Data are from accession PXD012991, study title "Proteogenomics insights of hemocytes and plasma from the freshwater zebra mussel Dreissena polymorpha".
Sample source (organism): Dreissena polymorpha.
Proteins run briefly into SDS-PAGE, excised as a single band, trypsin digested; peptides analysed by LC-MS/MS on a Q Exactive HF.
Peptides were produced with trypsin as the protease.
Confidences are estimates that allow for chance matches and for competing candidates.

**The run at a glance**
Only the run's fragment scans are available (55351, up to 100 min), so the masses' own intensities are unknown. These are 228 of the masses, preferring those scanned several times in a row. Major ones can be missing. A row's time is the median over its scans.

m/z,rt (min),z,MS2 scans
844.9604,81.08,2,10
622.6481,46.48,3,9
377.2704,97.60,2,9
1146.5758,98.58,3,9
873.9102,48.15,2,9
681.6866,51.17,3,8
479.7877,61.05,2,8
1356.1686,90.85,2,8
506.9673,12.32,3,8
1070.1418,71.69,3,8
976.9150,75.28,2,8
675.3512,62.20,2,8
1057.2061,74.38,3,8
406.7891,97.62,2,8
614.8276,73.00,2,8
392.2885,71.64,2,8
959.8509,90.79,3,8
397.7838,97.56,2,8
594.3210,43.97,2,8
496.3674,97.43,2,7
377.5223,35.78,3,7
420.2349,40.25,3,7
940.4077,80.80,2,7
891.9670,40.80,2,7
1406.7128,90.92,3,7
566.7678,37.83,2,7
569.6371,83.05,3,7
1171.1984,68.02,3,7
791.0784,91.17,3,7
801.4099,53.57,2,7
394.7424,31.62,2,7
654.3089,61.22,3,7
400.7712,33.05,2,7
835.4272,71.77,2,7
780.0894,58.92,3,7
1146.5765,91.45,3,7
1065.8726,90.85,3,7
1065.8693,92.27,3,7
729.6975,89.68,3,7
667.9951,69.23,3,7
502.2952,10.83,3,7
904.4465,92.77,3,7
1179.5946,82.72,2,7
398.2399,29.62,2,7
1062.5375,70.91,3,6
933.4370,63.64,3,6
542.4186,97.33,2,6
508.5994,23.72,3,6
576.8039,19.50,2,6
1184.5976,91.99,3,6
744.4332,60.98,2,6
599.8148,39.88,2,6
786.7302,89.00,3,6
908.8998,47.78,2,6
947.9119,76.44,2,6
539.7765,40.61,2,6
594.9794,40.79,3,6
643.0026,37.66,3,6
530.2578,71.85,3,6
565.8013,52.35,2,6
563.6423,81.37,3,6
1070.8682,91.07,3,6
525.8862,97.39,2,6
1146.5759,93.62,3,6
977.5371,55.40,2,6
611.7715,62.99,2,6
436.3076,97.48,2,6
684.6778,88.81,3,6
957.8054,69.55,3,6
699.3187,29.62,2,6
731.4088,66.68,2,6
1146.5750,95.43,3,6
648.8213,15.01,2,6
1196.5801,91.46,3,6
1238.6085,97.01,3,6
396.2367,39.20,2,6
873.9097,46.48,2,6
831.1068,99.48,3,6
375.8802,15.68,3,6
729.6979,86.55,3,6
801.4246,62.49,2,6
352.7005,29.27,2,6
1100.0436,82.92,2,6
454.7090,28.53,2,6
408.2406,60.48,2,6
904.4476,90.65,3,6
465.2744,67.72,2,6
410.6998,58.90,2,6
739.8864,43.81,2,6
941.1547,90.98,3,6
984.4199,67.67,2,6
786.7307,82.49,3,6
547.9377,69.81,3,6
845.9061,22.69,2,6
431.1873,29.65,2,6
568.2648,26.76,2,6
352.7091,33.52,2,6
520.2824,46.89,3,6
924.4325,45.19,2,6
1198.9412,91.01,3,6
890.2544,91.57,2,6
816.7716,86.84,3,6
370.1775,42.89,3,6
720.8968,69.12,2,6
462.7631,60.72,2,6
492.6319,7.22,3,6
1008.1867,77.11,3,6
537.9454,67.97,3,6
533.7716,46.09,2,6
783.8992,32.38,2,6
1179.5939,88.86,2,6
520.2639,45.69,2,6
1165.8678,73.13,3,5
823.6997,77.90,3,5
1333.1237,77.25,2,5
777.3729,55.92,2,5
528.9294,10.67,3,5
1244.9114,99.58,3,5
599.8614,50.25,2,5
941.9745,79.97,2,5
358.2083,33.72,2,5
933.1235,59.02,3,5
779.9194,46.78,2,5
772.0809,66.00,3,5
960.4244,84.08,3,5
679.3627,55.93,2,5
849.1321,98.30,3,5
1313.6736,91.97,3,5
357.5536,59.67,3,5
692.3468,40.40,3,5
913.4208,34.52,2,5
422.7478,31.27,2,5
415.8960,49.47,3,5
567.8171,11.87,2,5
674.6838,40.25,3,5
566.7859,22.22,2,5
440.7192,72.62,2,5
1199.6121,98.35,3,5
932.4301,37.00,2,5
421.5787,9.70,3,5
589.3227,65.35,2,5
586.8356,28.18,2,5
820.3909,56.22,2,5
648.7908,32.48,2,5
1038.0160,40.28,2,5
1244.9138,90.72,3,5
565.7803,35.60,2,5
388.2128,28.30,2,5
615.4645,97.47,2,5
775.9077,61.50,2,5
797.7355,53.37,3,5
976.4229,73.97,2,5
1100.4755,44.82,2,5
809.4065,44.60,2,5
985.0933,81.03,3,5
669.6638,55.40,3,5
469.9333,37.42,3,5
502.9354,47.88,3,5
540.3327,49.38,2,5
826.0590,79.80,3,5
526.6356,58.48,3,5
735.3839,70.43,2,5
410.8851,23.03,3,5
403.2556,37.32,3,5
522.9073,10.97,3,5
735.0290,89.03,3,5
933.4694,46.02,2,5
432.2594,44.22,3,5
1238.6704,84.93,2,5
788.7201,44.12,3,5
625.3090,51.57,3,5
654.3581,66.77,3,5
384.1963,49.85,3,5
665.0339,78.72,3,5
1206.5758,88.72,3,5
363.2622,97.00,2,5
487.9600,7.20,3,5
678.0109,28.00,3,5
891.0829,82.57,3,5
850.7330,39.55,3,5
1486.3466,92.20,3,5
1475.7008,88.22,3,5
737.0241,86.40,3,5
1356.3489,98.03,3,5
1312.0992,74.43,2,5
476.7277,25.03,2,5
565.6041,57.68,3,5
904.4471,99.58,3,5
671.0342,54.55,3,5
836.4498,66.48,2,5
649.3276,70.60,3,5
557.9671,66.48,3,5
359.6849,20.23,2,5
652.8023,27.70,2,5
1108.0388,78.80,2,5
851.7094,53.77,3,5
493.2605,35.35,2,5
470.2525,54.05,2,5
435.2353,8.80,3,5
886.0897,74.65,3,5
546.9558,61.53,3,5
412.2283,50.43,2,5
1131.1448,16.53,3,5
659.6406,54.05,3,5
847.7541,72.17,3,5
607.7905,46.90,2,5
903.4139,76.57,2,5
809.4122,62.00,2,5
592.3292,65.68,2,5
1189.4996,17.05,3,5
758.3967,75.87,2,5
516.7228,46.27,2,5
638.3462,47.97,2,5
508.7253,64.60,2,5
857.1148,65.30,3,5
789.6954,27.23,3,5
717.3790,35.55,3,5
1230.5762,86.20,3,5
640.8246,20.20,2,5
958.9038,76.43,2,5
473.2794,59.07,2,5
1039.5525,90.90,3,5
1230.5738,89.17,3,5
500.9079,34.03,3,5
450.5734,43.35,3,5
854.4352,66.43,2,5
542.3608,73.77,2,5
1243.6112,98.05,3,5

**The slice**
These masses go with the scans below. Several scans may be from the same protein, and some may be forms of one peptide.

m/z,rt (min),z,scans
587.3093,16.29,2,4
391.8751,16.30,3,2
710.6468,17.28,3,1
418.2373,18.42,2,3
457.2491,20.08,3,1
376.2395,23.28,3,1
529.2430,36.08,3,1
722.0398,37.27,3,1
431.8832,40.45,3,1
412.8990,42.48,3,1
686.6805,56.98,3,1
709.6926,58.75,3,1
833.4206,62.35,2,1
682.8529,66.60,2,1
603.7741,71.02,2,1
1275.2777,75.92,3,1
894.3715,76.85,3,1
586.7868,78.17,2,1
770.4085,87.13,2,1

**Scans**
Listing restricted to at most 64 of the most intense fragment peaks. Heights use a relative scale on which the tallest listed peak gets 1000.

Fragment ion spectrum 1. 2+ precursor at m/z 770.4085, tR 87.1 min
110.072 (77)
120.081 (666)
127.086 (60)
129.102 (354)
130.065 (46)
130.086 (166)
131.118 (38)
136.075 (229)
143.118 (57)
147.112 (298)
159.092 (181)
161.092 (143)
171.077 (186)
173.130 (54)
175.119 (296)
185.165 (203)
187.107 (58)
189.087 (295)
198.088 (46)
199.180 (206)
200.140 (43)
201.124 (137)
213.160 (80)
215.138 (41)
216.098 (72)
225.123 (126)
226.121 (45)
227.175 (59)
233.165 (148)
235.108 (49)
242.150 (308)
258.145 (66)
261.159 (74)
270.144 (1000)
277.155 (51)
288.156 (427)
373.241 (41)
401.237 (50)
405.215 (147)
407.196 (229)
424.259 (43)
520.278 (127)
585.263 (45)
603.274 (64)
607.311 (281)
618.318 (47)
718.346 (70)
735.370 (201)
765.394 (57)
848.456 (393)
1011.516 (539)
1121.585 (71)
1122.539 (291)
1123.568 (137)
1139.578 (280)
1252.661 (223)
Fragment ions: 147.112 y1 +K; 407.196 y3 +ME; 520.278 y4 +L; 607.311 y5 +S; 735.370 y6 +Q; 848.456 y7 +L; 1011.516 y8 +Y; 1139.578 y9 +Q; 1252.661 y10 +I; 189.087 b2 +TS; 288.156 b3 +V; 401.237 b4 +I; 129.102 y1-H2O; 130.086 y1-NH3; 258.145 y2-H2O; 718.346 y6-NH3; 1122.539 y9-NH3; 618.318 y10-NH3(2+); 171.077 b2-H2O; 270.144 b3-H2O; 161.092 a2; 173.130 internal SL-CO; 185.165 internal VI-CO; 187.107 internal SV; 198.088 internal QS-H2O; 201.124 internal SL; 213.160 internal VI; 216.098 internal QS; 242.150 internal IQ; 277.155 internal YL; 405.215 internal IQY; 136.075 Y immonium
Possible sequences: {"TSVIQYLQSLMEK": "99%"}
Protein: Sorting nexin-2 (DPMN_100729, A0A9D4LGF3)

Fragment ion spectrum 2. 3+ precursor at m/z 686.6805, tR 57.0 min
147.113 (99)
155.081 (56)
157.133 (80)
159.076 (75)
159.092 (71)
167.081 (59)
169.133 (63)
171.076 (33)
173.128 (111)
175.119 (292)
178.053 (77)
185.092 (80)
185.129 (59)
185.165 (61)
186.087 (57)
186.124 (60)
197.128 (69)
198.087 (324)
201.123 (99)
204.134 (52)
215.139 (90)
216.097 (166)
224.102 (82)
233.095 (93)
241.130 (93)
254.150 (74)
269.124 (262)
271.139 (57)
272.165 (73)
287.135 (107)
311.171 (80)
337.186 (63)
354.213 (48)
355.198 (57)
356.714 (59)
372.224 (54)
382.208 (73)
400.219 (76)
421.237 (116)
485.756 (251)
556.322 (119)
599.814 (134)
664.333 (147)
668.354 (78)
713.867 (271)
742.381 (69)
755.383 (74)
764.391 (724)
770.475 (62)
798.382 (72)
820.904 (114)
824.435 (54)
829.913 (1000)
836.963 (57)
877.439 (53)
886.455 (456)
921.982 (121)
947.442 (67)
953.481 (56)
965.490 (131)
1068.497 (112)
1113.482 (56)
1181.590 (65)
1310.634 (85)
Fragment ions: 175.119 y1 +R; 556.322 y5; 356.714 y6(2+) +R; 421.237 y7(2+) +E; 485.756 y8(2+) +E; 599.814 y10(2+) +LD; 664.333 y11(2+) +E; 713.867 y12(2+) +V; 764.391 y13(2+) +T; 829.913 y14(2+) +M; 886.455 y15(2+) +L; 965.490 y17(2+) +SA; 216.097 b3 +GAS; 287.135 b4 +A; 400.219 b5 +L; 824.435 y7-NH3; 953.481 y8-NH3; 1181.590 y10-NH3; 1310.634 y11-NH3; 755.383 y13-H2O(2+); 820.904 y14-H2O(2+); 198.087 b3-H2O; 269.124 b4-H2O; 382.208 b5-H2O; 372.224 a5; 155.081 internal GP; 157.133 internal AL-CO; 159.076 internal AS; 173.128 internal TV-CO; 185.129 internal AL; 201.123 internal TV; 233.095 internal MT
Possible sequences: {"GASALMTVELDEERGPQVR": "99%"}
Protein: HP domain-containing protein (DPMN_182050, A0A9D4DGE7)

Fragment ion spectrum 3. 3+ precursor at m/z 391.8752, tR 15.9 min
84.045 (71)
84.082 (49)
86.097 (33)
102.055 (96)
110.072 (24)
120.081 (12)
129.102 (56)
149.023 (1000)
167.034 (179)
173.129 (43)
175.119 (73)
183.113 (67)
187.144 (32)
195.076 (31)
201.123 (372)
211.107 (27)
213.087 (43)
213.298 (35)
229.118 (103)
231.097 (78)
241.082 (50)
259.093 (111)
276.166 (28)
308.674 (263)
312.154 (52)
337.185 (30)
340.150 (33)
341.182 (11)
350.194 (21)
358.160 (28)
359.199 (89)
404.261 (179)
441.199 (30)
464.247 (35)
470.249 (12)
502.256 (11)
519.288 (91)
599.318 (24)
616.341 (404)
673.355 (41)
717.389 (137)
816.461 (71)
Fragment ions: 175.119 y1 +R; 276.166 y2 +T; 404.261 y3 +K; 519.288 y4 +D; 616.341 y5 +P; 308.674 y5(2+); 717.389 y6 +T; 359.199 y6(2+); 816.461 y7 +V; 229.118 b2 +VE; 358.160 b3 +E; 599.318 y5-NH3; 350.194 y6-H2O(2+); 464.247 y8-H2O(2+); 211.107 b2-H2O; 340.150 b3-H2O; 201.123 a2; 213.087 internal PD; 231.097 internal EE-CO; 241.082 internal EE-H2O; 259.093 internal EE; 341.182 internal PDK; 84.045 E-H2O immonium; 84.082 K-NH3 immonium; 102.055 E immonium
Possible sequences: {"VEEVTPDKTR": "99%"}
Protein: 60S ribosomal protein L18a (DPMN_117837, A0A9D4GGG1)

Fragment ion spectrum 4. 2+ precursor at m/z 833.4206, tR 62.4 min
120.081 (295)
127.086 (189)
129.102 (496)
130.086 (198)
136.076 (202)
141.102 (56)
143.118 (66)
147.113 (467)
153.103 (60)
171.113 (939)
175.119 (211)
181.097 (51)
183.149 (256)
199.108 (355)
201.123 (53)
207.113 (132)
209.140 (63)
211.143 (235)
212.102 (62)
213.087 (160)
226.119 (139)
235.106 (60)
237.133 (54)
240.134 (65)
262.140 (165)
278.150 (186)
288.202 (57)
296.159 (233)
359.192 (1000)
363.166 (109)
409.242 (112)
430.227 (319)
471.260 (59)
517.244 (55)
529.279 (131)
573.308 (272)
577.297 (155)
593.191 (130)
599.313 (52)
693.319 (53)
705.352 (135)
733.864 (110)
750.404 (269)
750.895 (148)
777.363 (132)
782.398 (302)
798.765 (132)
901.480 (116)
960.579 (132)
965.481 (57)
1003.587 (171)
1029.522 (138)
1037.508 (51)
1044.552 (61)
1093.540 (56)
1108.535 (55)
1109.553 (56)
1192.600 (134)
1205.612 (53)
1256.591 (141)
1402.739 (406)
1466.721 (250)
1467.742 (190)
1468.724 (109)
Fragment ions: 147.113 y1 +K; 262.140 y2 +D; 359.192 y3 +P; 430.227 y4 +A; 577.297 y5 +F; 965.481 y8 +M(ox)QI; 1093.540 y9 +Q; 1256.591 y10 +Y; 1466.721 y12 +PL; 733.864 y12(2+); 782.398 y13(2+) +P; 199.108 b2 +TP; 296.159 b3 +P; 409.242 b4 +L; 129.102 y1-H2O; 130.086 y1-NH3; 901.480 y8-CH4SO; 1192.600 y10-CH4SO; 1402.739 y12-CH4SO; 181.097 b2-H2O; 278.150 b3-H2O; 171.113 a2; 183.149 internal PL-CO; 211.143 internal PL; 213.087 internal PD; 471.260 internal PPLY; 517.244 internal QM(ox)QI; 777.363 internal PLYQM(ox)Q; 120.081 F immonium; 136.076 Y immonium
Possible sequences: {"TPPLYQM(ox)QIFAPDK with an M+1 precursor": "99%"}
Protein: 60S ribosomal protein L18a (DPMN_117837, A0A9D4GGG1)

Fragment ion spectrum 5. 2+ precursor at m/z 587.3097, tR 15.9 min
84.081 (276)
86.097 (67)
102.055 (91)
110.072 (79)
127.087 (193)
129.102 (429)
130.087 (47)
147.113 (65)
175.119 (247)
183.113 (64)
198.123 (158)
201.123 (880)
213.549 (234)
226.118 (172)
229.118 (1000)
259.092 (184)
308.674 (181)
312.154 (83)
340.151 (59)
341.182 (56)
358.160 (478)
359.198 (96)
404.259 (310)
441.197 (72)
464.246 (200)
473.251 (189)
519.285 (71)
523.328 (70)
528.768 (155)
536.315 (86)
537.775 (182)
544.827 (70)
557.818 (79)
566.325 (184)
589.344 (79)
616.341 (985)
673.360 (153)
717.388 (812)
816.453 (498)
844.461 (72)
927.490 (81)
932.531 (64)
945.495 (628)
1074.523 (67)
The same neutral mass as scan 3, at another charge and at about the same time. Shared peaks include that scan's y1, y3, y4, y5, y5(2+), y6, y6(2+) and y7.
Fragment ions: 175.119 y1 +R; 404.259 y3 +KT; 519.285 y4 +D; 616.341 y5 +P; 308.674 y5(2+); 717.388 y6 +T; 359.198 y6(2+); 816.453 y7 +V; 945.495 y8 +E; 473.251 y8(2+); 537.775 y9(2+) +E; 229.118 b2 +VE; 358.160 b3 +E; 927.490 y8-H2O; 464.246 y8-H2O(2+); 528.768 y9-H2O(2+); 340.151 b3-H2O; 201.123 a2; 259.092 internal EE; 341.182 internal PDK; 84.081 K-NH3 immonium; 102.055 E immonium
Possible sequences: {"VEEVTPDKTR": "99%"}
Protein: 60S ribosomal protein L18a (DPMN_117837, A0A9D4GGG1)

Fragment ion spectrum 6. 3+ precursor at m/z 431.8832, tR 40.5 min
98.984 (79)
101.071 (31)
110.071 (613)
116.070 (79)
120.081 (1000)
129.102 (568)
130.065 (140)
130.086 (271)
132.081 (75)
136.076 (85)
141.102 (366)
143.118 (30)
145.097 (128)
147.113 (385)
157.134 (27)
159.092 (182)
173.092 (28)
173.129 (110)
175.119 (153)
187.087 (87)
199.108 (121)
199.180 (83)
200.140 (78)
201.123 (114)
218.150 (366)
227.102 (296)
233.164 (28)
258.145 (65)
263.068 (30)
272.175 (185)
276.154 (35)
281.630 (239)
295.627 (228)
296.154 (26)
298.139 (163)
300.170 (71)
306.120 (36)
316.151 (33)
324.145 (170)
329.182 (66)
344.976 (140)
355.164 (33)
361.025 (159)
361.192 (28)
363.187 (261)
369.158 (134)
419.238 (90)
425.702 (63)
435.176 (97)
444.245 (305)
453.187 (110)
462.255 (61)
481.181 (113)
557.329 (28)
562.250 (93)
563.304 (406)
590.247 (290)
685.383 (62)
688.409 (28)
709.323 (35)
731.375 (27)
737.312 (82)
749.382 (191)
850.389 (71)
Fragment ions: 147.113 y1 +K; 218.150 y2 +A; 444.245 y4 +PE; 557.329 y5 +L; 324.145 b2 +HW; 453.187 b3 +E; 590.247 b4 +H; 295.627 b4(2+); 737.312 b5 +F; 369.158 b5(2+); 850.389 b6 +L; 425.702 b6(2+); 129.102 y1-H2O; 130.086 y1-NH3; 200.140 y2-H2O; 201.123 y2-NH3; 329.182 y3-H2O; 435.176 b3-H2O; 296.154 a2; 562.250 a4; 709.323 a5; 199.108 internal PE-CO; 227.102 internal PE; 298.139 internal PEA; 110.071 H immonium; 120.081 F immonium; 159.092 W immonium
Possible sequences: {"HWEHFLPEAK": "99%"}
Protein: Sorting nexin-2 (DPMN_100729, A0A9D4LGF3)

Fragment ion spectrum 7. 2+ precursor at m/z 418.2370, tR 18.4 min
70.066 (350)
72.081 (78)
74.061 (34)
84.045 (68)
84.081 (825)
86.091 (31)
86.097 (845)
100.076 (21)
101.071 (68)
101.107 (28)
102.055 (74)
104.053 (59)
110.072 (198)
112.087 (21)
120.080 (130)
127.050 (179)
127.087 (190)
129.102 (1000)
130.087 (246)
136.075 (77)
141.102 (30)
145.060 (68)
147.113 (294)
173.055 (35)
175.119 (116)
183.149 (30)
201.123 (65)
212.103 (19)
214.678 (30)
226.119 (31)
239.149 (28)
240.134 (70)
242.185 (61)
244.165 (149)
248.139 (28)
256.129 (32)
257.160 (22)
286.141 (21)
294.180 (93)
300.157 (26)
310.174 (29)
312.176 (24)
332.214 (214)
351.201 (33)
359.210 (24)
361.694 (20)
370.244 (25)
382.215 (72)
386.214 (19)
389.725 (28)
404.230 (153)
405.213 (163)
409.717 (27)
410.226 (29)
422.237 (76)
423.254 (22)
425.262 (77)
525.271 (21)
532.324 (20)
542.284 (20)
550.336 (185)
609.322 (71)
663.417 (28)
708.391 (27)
Fragment ions: 147.113 y1 +K; 294.180 y2 +F; 422.237 y3 +Q; 550.336 y4 +K; 663.417 y5 +L; 332.214 y5(2+); 389.725 y6(2+) +D; 173.055 b2 +GD; 286.141 b3 +L; 542.284 b5 +KQ; 129.102 y1-H2O; 130.087 y1-NH3; 404.230 y3-H2O; 405.213 y3-NH3; 532.324 y4-H2O; 525.271 b5-NH3; 145.060 a2; 409.717 precursor-NH3(2+); 370.244 internal LKQ; 84.045 Q-NH3 immonium; 84.081 K-NH3 immonium; 86.097 L/I immonium; 101.071 Q immonium; 101.107 K immonium; 120.080 F immonium
Possible sequences: {"GDLKQFK": "99%"}
Protein: 60S ribosomal protein L18a (DPMN_117837, A0A9D4GGG1)

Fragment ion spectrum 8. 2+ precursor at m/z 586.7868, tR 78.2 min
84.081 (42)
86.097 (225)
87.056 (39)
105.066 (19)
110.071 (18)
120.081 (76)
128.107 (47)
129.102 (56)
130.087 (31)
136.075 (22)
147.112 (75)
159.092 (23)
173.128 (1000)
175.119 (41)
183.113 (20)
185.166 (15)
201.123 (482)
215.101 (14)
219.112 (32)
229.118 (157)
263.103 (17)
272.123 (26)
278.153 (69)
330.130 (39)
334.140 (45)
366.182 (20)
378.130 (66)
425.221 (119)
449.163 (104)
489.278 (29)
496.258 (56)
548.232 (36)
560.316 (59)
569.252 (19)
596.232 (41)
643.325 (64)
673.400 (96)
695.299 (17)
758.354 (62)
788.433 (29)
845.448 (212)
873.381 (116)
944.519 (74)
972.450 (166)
Fragment ions: 147.112 y1 +K; 278.153 y2 +M; 425.221 y3 +F; 496.258 y4 +A; 643.325 y5 +F; 758.354 y6 +D; 873.381 y7 +D; 972.450 y8 +V; 201.123 b2 +SI; 129.102 y1-H2O; 130.087 y1-NH3; 183.113 b2-H2O; 173.128 a2; 215.101 internal VD; 219.112 internal FA; 263.103 internal DF; 330.130 internal VDD; 334.140 internal DFA; 366.182 internal FAF; 378.130 internal DDF; 449.163 internal DDFA; 84.081 K-NH3 immonium; 86.097 L/I immonium; 120.081 F immonium
Possible sequences: {"SIVDDFAFMK": "99%"}
Protein: GOLD domain-containing protein (DPMN_086615, A0A9D4KQT4)
Probably mixed in: DLVGDLANSIR, charge 2, m/z 586.82; its peaks: 175.119 y1; 229.118 b2; 489.278 y4; 560.316 y5; 673.400 y6; 845.448 y8; 944.519 y9

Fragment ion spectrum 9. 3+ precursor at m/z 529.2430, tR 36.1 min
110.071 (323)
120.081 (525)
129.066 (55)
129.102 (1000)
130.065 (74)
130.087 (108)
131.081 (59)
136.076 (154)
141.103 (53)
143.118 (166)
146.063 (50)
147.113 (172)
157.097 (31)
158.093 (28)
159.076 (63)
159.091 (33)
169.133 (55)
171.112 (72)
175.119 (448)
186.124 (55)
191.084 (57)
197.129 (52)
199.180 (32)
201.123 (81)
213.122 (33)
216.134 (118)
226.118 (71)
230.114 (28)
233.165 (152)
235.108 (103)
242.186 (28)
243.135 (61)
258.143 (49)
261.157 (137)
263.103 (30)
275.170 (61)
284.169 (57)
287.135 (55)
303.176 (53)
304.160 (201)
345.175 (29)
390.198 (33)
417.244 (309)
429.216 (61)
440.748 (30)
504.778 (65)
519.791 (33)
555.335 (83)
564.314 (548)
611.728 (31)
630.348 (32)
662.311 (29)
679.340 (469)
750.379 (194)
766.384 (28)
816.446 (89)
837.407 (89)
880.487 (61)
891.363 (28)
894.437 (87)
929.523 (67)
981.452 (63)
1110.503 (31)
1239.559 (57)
Fragment ions: 175.119 y1 +R; 304.160 y2 +E; 417.244 y3 +L; 564.314 y4 +F; 679.340 y5 +D; 750.379 y6 +A; 837.407 y7 +S; 894.437 y8 +G; 981.452 y9 +S; 1110.503 y10 +E; 1239.559 y11 +E; 158.093 y1-NH3; 287.135 y2-NH3; 662.311 y5-NH3; 191.084 a2; 131.081 internal SA-CO; 159.076 internal SA; 216.134 internal SK; 233.165 internal FL-CO; 235.108 internal DF-CO; 243.135 internal LE; 258.143 internal KE; 261.157 internal FL; 263.103 internal DF; 345.175 internal SKE; 120.081 F immonium
Possible sequences: {"MSKEESGSADFLER": "99%"}
Protein: Sorting nexin-2 (DPMN_100729, A0A9D4LGF3)

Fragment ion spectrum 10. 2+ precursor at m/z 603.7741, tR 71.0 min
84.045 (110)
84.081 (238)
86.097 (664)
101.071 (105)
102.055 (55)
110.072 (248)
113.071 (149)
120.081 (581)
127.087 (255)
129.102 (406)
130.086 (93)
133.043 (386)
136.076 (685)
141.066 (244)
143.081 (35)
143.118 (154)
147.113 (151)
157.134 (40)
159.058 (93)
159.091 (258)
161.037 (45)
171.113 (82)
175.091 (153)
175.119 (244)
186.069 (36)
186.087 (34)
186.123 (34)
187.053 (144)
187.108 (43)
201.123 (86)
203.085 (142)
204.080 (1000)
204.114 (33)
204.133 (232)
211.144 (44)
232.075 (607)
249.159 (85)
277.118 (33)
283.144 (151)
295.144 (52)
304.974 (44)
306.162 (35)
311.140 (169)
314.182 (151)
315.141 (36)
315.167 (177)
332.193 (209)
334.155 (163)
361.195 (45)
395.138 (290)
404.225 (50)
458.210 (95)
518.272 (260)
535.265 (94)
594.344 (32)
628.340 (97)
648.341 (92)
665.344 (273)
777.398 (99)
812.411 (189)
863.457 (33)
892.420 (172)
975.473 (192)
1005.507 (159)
Fragment ions: 147.113 y1 +K; 204.133 y2 +G; 332.193 y3 +Q; 518.272 y4 +W; 665.344 y5 +F; 812.411 y6 +F; 975.473 y7 +Y; 232.075 b2 +C(cam)A; 395.138 b3 +Y; 129.102 y1-H2O; 130.086 y1-NH3; 186.123 y2-H2O; 187.108 y2-NH3; 314.182 y3-H2O; 315.167 y3-NH3; 133.043 a1; 204.080 a2; 186.087 internal QG; 283.144 internal YF-CO; 295.144 internal FF; 306.162 internal FW-CO; 311.140 internal YF; 334.155 internal FW; 458.210 internal YFF; 84.045 Q-NH3 immonium; 84.081 K-NH3 immonium; 101.071 Q immonium; 120.081 F immonium; 136.076 Y immonium; 159.091 W immonium
Possible sequences: {"C(cam)AYFFWQGK": "99%"}
Protein: HP domain-containing protein (DPMN_182050, A0A9D4DGE7)

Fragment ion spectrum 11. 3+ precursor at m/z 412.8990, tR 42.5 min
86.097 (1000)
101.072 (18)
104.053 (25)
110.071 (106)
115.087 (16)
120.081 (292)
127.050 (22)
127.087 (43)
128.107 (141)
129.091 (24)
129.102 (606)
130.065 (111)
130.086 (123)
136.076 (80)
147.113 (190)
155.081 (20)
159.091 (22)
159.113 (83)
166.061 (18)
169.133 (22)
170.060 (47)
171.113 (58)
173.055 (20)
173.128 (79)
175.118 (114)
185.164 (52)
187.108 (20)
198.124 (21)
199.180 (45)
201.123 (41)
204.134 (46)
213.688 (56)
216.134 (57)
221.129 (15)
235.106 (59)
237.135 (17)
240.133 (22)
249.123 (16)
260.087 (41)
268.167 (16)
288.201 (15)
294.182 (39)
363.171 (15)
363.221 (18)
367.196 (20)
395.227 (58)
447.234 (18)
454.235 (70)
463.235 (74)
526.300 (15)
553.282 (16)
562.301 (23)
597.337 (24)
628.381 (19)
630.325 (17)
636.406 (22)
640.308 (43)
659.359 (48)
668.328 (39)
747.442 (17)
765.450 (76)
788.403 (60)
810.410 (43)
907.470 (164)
Fragment ions: 147.113 y1 +K; 294.182 y2 +F; 395.227 y3 +T; 636.406 y5 +KI; 765.450 y6 +E; 562.301 y10(2+); 171.113 b2 +IG; 129.102 y1-H2O; 130.086 y1-NH3; 747.442 y6-H2O; 454.235 b5-H2O; 159.113 internal SV-CO; 173.055 internal GD; 187.108 internal SV; 221.129 internal TF-CO; 249.123 internal TF; 260.087 internal GDS; 86.097 L/I immonium; 120.081 F immonium
Possible sequences: {"IGDSVEKITFK": "99%"}
Protein: Sorting nexin-2 (DPMN_100729, A0A9D4LGF3)

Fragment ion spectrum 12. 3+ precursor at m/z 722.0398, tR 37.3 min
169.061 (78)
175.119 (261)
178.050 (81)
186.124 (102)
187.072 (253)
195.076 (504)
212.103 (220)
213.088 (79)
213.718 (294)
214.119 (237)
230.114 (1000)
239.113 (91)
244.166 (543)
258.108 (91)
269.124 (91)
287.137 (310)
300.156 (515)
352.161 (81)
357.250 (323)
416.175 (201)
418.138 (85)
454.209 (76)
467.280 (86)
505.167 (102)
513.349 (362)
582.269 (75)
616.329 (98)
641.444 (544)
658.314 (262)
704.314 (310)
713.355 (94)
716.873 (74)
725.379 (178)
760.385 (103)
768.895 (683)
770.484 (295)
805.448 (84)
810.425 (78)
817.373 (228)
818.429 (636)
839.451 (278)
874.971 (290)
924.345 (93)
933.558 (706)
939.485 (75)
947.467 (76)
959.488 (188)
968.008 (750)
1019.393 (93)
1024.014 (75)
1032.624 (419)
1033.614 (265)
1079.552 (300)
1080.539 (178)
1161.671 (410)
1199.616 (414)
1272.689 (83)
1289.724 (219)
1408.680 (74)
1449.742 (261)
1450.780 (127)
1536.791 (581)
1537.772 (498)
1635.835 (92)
Fragment ions: 357.250 y3 +PLK; 513.349 y4 +R; 641.444 y5 +K; 770.484 y6 +E; 933.558 y7 +Y; 467.280 y7(2+); 1032.624 y8 +V; 1161.671 y9 +E; 1289.724 y10 +Q; 1449.742 y11 +C(cam); 725.379 y11(2+); 1536.791 y12 +S; 768.895 y12(2+); 1635.835 y13 +V; 818.429 y13(2+); 874.971 y14(2+) +I; 939.485 y15(2+) +E; 968.008 y16(2+) +G; 230.114 b2 +TQ; 287.137 b3 +G; 416.175 b4 +E; 1272.689 y10-NH3; 716.873 y11-NH3(2+); 760.385 y12-NH3(2+); 959.488 y16-NH3(2+); 212.103 b2-H2O; 213.088 b2-NH3; 269.124 b3-H2O; 817.373 b14-H2O(2+); 169.061 internal GE-H2O; 187.072 internal GE; 258.108 internal QE; 300.156 internal GEI; 418.138 internal C(cam)QE; 505.167 internal SC(cam)QE
Possible sequences: {"TQGEIVSC(cam)QEVYEKRPLK": "99%"}
Protein: 60S ribosomal protein L18a (DPMN_117837, A0A9D4GGG1)

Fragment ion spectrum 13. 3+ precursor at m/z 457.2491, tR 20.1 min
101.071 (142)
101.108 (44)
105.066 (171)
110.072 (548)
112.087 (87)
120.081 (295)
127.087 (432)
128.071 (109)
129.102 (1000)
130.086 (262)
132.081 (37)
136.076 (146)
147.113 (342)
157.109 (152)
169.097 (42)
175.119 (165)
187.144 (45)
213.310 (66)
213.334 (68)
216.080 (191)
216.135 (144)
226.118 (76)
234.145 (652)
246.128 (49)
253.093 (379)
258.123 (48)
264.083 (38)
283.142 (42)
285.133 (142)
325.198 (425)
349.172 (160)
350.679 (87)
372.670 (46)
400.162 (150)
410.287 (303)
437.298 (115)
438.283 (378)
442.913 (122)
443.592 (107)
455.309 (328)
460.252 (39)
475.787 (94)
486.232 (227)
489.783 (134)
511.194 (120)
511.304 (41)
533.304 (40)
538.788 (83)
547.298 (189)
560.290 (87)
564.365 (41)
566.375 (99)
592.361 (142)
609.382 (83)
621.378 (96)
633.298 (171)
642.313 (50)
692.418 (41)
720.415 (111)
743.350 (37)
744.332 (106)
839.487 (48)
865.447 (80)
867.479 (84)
Fragment ions: 147.113 y1 +K; 234.145 y2 +S; 349.172 y3 +D; 486.232 y4 +H; 633.298 y5 +F; 325.198 b3 +RPA; 438.283 b4 +I; 609.382 b5 +K(carb); 129.102 y1-H2O; 130.086 y1-NH3; 216.135 y2-H2O; 743.350 y6-H2O; 744.332 y6-NH3; 372.670 y6-NH3(2+); 592.361 b5-NH3; 720.415 b6-NH3; 867.479 b7-NH3; 560.290 b9-NH3(2+); 410.287 a4; 169.097 internal PA; 253.093 internal HD; 285.133 internal FH; 400.162 internal FHD; 101.071 Q immonium; 101.108 K immonium; 110.072 H immonium; 112.087 R-NH3 immonium; 120.081 F immonium
Possible sequences: {"RPAIK(carb)QFHDSK": "90%"}
Protein: 60S ribosomal protein L18a (DPMN_117837, A0A9D4GGG1)

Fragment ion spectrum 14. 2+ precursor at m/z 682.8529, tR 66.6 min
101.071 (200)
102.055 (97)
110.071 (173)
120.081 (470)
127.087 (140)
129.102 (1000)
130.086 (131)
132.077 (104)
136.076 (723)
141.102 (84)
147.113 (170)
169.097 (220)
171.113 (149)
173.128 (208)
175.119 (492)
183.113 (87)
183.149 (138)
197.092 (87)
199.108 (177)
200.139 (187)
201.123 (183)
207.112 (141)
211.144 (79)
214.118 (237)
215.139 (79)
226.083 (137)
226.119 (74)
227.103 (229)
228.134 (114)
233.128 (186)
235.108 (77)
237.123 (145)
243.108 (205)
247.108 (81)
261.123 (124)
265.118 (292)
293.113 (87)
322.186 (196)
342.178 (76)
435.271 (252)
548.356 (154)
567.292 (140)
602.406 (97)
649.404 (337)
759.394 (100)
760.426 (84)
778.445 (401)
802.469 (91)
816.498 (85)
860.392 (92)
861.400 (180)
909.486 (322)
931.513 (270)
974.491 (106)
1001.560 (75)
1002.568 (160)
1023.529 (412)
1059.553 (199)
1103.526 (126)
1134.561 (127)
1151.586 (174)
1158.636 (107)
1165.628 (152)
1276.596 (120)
Fragment ions: 175.119 y1 +R; 322.186 y2 +F; 435.271 y3 +L; 548.356 y4 +I; 649.404 y5 +T; 778.445 y6 +E; 909.486 y7 +M; 1023.529 y8 +N; 1151.586 y9 +Q; 214.118 b2 +VN; 342.178 b3 +Q; 1134.561 y9-NH3; 567.292 y9-H2O(2+); 197.092 b2-NH3; 101.071 Q immonium; 102.055 E immonium; 120.081 F immonium
Possible sequences: {"VNQNMETILFR": "99%"}
Protein: HP domain-containing protein (DPMN_182050, A0A9D4DGE7)

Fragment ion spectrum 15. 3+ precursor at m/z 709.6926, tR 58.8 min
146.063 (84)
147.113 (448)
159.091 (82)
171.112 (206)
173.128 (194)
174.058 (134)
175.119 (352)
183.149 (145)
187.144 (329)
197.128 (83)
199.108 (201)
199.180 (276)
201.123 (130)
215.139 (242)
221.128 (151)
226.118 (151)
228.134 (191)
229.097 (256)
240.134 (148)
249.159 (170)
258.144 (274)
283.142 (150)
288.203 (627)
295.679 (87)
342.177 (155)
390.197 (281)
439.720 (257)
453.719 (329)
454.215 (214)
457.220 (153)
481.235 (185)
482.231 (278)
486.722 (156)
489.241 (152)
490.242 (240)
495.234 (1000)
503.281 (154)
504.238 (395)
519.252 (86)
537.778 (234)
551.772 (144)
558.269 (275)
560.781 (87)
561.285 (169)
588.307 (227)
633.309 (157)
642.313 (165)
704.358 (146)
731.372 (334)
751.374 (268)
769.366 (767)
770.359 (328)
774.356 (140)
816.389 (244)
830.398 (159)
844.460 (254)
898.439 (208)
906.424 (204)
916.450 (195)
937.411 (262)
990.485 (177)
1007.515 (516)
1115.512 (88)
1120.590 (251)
Fragment ions: 147.113 y1 +K; 390.197 y3 +NE; 503.281 y4 +L; 731.372 y6 +NN; 1007.515 y8 +YI; 1120.590 y9 +I; 174.058 b1 +(ac)-M; 558.269 b4 +DIR; 769.366 b6 +PN; 906.424 b7 +H; 453.719 b7(2+); 504.238 b8(2+) +T; 560.781 b9(2+) +I; 642.313 b10(2+) +Y; 258.144 y2-H2O; 990.485 y8-NH3; 495.234 b8-H2O(2+); 551.772 b9-H2O(2+); 633.309 b10-H2O(2+); 146.063 a1; 187.144 internal TI-CO; 197.128 internal TI-H2O; 215.139 internal TI; 228.134 internal IN; 342.177 internal INN
Possible sequences: {"(ac)-MDIRPNHTIYINNLNEK": "99%"}
Protein: RRM domain-containing protein (DPMN_011641, A0A9D4S238)

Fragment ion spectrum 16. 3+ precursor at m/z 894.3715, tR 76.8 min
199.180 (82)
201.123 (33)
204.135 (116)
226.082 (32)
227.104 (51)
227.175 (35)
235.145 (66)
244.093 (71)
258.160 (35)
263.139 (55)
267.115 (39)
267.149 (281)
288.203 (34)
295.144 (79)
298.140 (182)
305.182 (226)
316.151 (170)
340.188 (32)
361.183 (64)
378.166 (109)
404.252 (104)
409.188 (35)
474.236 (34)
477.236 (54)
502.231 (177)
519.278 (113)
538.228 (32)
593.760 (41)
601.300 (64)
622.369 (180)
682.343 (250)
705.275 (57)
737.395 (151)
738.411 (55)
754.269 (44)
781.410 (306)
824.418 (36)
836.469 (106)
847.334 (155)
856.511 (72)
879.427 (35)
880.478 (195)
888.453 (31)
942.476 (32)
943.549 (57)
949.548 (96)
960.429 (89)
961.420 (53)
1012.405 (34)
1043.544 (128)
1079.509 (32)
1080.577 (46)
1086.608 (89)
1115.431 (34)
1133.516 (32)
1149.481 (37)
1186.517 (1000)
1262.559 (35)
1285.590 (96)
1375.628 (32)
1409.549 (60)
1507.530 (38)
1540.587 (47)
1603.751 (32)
Fragment ions: no assignments
Possible sequences: no confident match

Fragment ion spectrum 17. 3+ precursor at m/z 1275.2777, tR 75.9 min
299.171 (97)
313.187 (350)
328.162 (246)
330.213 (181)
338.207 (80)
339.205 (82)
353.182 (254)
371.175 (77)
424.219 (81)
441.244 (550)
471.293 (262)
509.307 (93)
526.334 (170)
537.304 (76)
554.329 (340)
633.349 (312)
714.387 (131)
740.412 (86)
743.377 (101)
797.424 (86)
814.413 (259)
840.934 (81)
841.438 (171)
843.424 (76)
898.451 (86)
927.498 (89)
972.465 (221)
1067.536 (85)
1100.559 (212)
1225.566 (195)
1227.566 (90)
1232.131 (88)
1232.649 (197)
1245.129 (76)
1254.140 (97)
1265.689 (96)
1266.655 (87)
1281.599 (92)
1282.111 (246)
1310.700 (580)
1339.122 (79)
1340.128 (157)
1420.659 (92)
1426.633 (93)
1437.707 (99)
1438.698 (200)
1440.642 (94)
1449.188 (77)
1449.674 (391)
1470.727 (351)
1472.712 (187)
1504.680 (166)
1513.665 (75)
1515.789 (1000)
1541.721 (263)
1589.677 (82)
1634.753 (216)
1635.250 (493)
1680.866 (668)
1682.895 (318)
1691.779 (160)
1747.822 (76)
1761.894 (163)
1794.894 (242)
Fragment ions: 471.293 y5; 714.387 y7 +NE; 843.424 y8 +E; 972.465 y9 +E; 1100.559 y10 +K; 1310.700 y12 +PL; 1470.727 y13 +C(cam); 1680.866 y15 +PI; 840.934 y15(2+); 1794.894 y16 +N; 1281.599 y22(2+); 1339.122 y23(2+) +D; 1420.659 y24(2+) +Y; 1449.188 y25(2+) +G; 1541.721 y27(2+) +GQ; 1634.753 y28(2+) +W; 313.187 b3 +LAQ; 441.244 b4 +Q; 554.329 b5 +L; 740.412 b6 +W; 797.424 b7 +G; 1440.642 y25-NH3(2+); 1504.680 y26-NH3(2+); 424.219 b4-NH3; 537.304 b5-NH3; 526.334 a5; 328.162 internal AQQ; 371.175 internal PIC(cam); 841.438 y15(2+) 13C; 1282.111 y22(2+) 13C; 1635.250 y28(2+) 13C
Possible sequences: {"LAQQLWGQGYDYTTC(cam)EINPIC(cam)PLKEENEGGLPK with an M+2 precursor": "85%", "LAQQLWGQGYDYTTC(cam)EIN(deam)PIC(cam)PLKEENEGGLPK with an M+1 precursor": "10%"}
The extra dalton could be deamidation or an isotope peak.
Protein: HP domain-containing protein (DPMN_182050, A0A9D4DGE7)

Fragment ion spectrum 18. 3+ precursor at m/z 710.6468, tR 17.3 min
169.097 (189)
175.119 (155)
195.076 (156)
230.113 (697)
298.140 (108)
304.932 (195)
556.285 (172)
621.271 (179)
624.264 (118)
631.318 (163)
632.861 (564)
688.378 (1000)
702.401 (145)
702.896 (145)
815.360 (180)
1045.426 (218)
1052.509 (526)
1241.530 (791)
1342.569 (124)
Fragment ions: 556.285 y5; 815.360 y8 +GSD; 1045.426 y10 +DD; 1241.530 y12 +PV; 621.271 y12(2+); 1342.569 y13 +T; 230.113 b2 +TQ; 169.097 internal PA; 298.140 internal PAE
Possible sequences: {"TQPAESSSTPVDDGSDSGHQK": "90%"}
Protein: HP domain-containing protein (DPMN_182050, A0A9D4DGE7)

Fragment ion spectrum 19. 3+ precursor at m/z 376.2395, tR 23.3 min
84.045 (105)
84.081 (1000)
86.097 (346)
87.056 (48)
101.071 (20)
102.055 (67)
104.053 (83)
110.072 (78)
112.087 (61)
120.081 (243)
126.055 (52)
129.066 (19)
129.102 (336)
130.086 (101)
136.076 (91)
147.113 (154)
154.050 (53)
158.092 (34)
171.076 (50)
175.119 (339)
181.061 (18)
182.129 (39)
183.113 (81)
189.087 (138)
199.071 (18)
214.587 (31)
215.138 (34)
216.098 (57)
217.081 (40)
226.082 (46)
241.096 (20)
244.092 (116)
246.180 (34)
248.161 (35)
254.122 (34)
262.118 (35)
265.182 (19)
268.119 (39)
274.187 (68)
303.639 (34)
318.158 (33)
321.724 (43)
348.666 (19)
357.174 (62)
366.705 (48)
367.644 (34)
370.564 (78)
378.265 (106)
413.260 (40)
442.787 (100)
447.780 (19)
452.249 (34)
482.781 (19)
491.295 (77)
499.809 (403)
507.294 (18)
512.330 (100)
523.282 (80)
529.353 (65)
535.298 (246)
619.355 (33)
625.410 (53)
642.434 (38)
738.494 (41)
Fragment ions: 175.119 y1 +R; 529.353 y4 +VVR; 265.182 y4(2+); 642.434 y5 +I; 321.724 y5(2+); 378.265 y6(2+) +L; 442.787 y7(2+) +E; 499.809 y8(2+) +N; 158.092 y1-NH3; 413.260 y3-NH3; 512.330 y4-NH3; 625.410 y5-NH3; 738.494 y6-NH3; 491.295 y8-NH3(2+); 370.564 precursor-NH3(3+); 357.174 internal NEL; 84.045 E-H2O immonium; 84.081 K-NH3 immonium; 86.097 L/I immonium; 87.056 N immonium; 102.055 E immonium; 112.087 R-NH3 immonium
Possible sequences: {"KNELIVVRR": "99%"}
Protein: Sorting nexin-2 (DPMN_100729, A0A9D4LGF3)

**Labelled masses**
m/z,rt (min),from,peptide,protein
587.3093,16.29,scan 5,VEEVTPDKTR,60S ribosomal protein L18a (A0A9D4GGG1)
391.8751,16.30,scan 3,VEEVTPDKTR,60S ribosomal protein L18a (A0A9D4GGG1)
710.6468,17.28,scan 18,TQPAESSSTPVDDGSDSGHQK,HP domain-containing protein (A0A9D4DGE7)
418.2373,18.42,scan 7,GDLKQFK,60S ribosomal protein L18a (A0A9D4GGG1)
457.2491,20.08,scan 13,RPAIK(carb)QFHDSK,60S ribosomal protein L18a (A0A9D4GGG1)
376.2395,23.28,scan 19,KNELIVVRR,Sorting nexin-2 (A0A9D4LGF3)
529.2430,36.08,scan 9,MSKEESGSADFLER,Sorting nexin-2 (A0A9D4LGF3)
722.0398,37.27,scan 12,TQGEIVSC(cam)QEVYEKRPLK,60S ribosomal protein L18a (A0A9D4GGG1)
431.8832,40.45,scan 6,HWEHFLPEAK,Sorting nexin-2 (A0A9D4LGF3)
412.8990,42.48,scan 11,IGDSVEKITFK,Sorting nexin-2 (A0A9D4LGF3)
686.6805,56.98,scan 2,GASALMTVELDEERGPQVR,HP domain-containing protein (A0A9D4DGE7)
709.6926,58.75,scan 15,(ac)-MDIRPNHTIYINNLNEK,RRM domain-containing protein (A0A9D4S238)
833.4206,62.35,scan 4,TPPLYQM(ox)QIFAPDK with an M+1 precursor,60S ribosomal protein L18a (A0A9D4GGG1)
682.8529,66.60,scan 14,VNQNMETILFR,HP domain-containing protein (A0A9D4DGE7)
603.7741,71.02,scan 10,C(cam)AYFFWQGK,HP domain-containing protein (A0A9D4DGE7)
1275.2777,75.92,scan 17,LAQQLWGQGYDYTTC(cam)EINPIC(cam)PLKEENEGGLPK with an M+2 precursor,HP domain-containing protein (A0A9D4DGE7)
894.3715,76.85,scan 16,unknown,-
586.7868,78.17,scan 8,SIVDDFAFMK,GOLD domain-containing protein (A0A9D4KQT4)
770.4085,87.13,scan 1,TSVIQYLQSLMEK,Sorting nexin-2 (A0A9D4LGF3)

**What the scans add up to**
- Scans 1, 6, 9, 11 and 19: 5 peptides of Sorting nexin-2 (DPMN_100729, A0A9D4LGF3). These scans cover residues 174-182, 220-233, 288-298, 488-500 and 507-516 of its 519 residues.
- Scans 2, 10, 14, 17 and 18: 5 peptides of HP domain-containing protein (DPMN_182050, A0A9D4DGE7). These scans cover residues 31-51, 543-575, 589-599, 737-745 and 753-771 of its 1146 residues.
- Scans 3, 4, 5, 7, 12 and 13: 5 peptides of 60S ribosomal protein L18a (DPMN_117837, A0A9D4GGG1). These scans cover residues 5-11, 24-37, 57-74 and 129-149 of its 176 residues.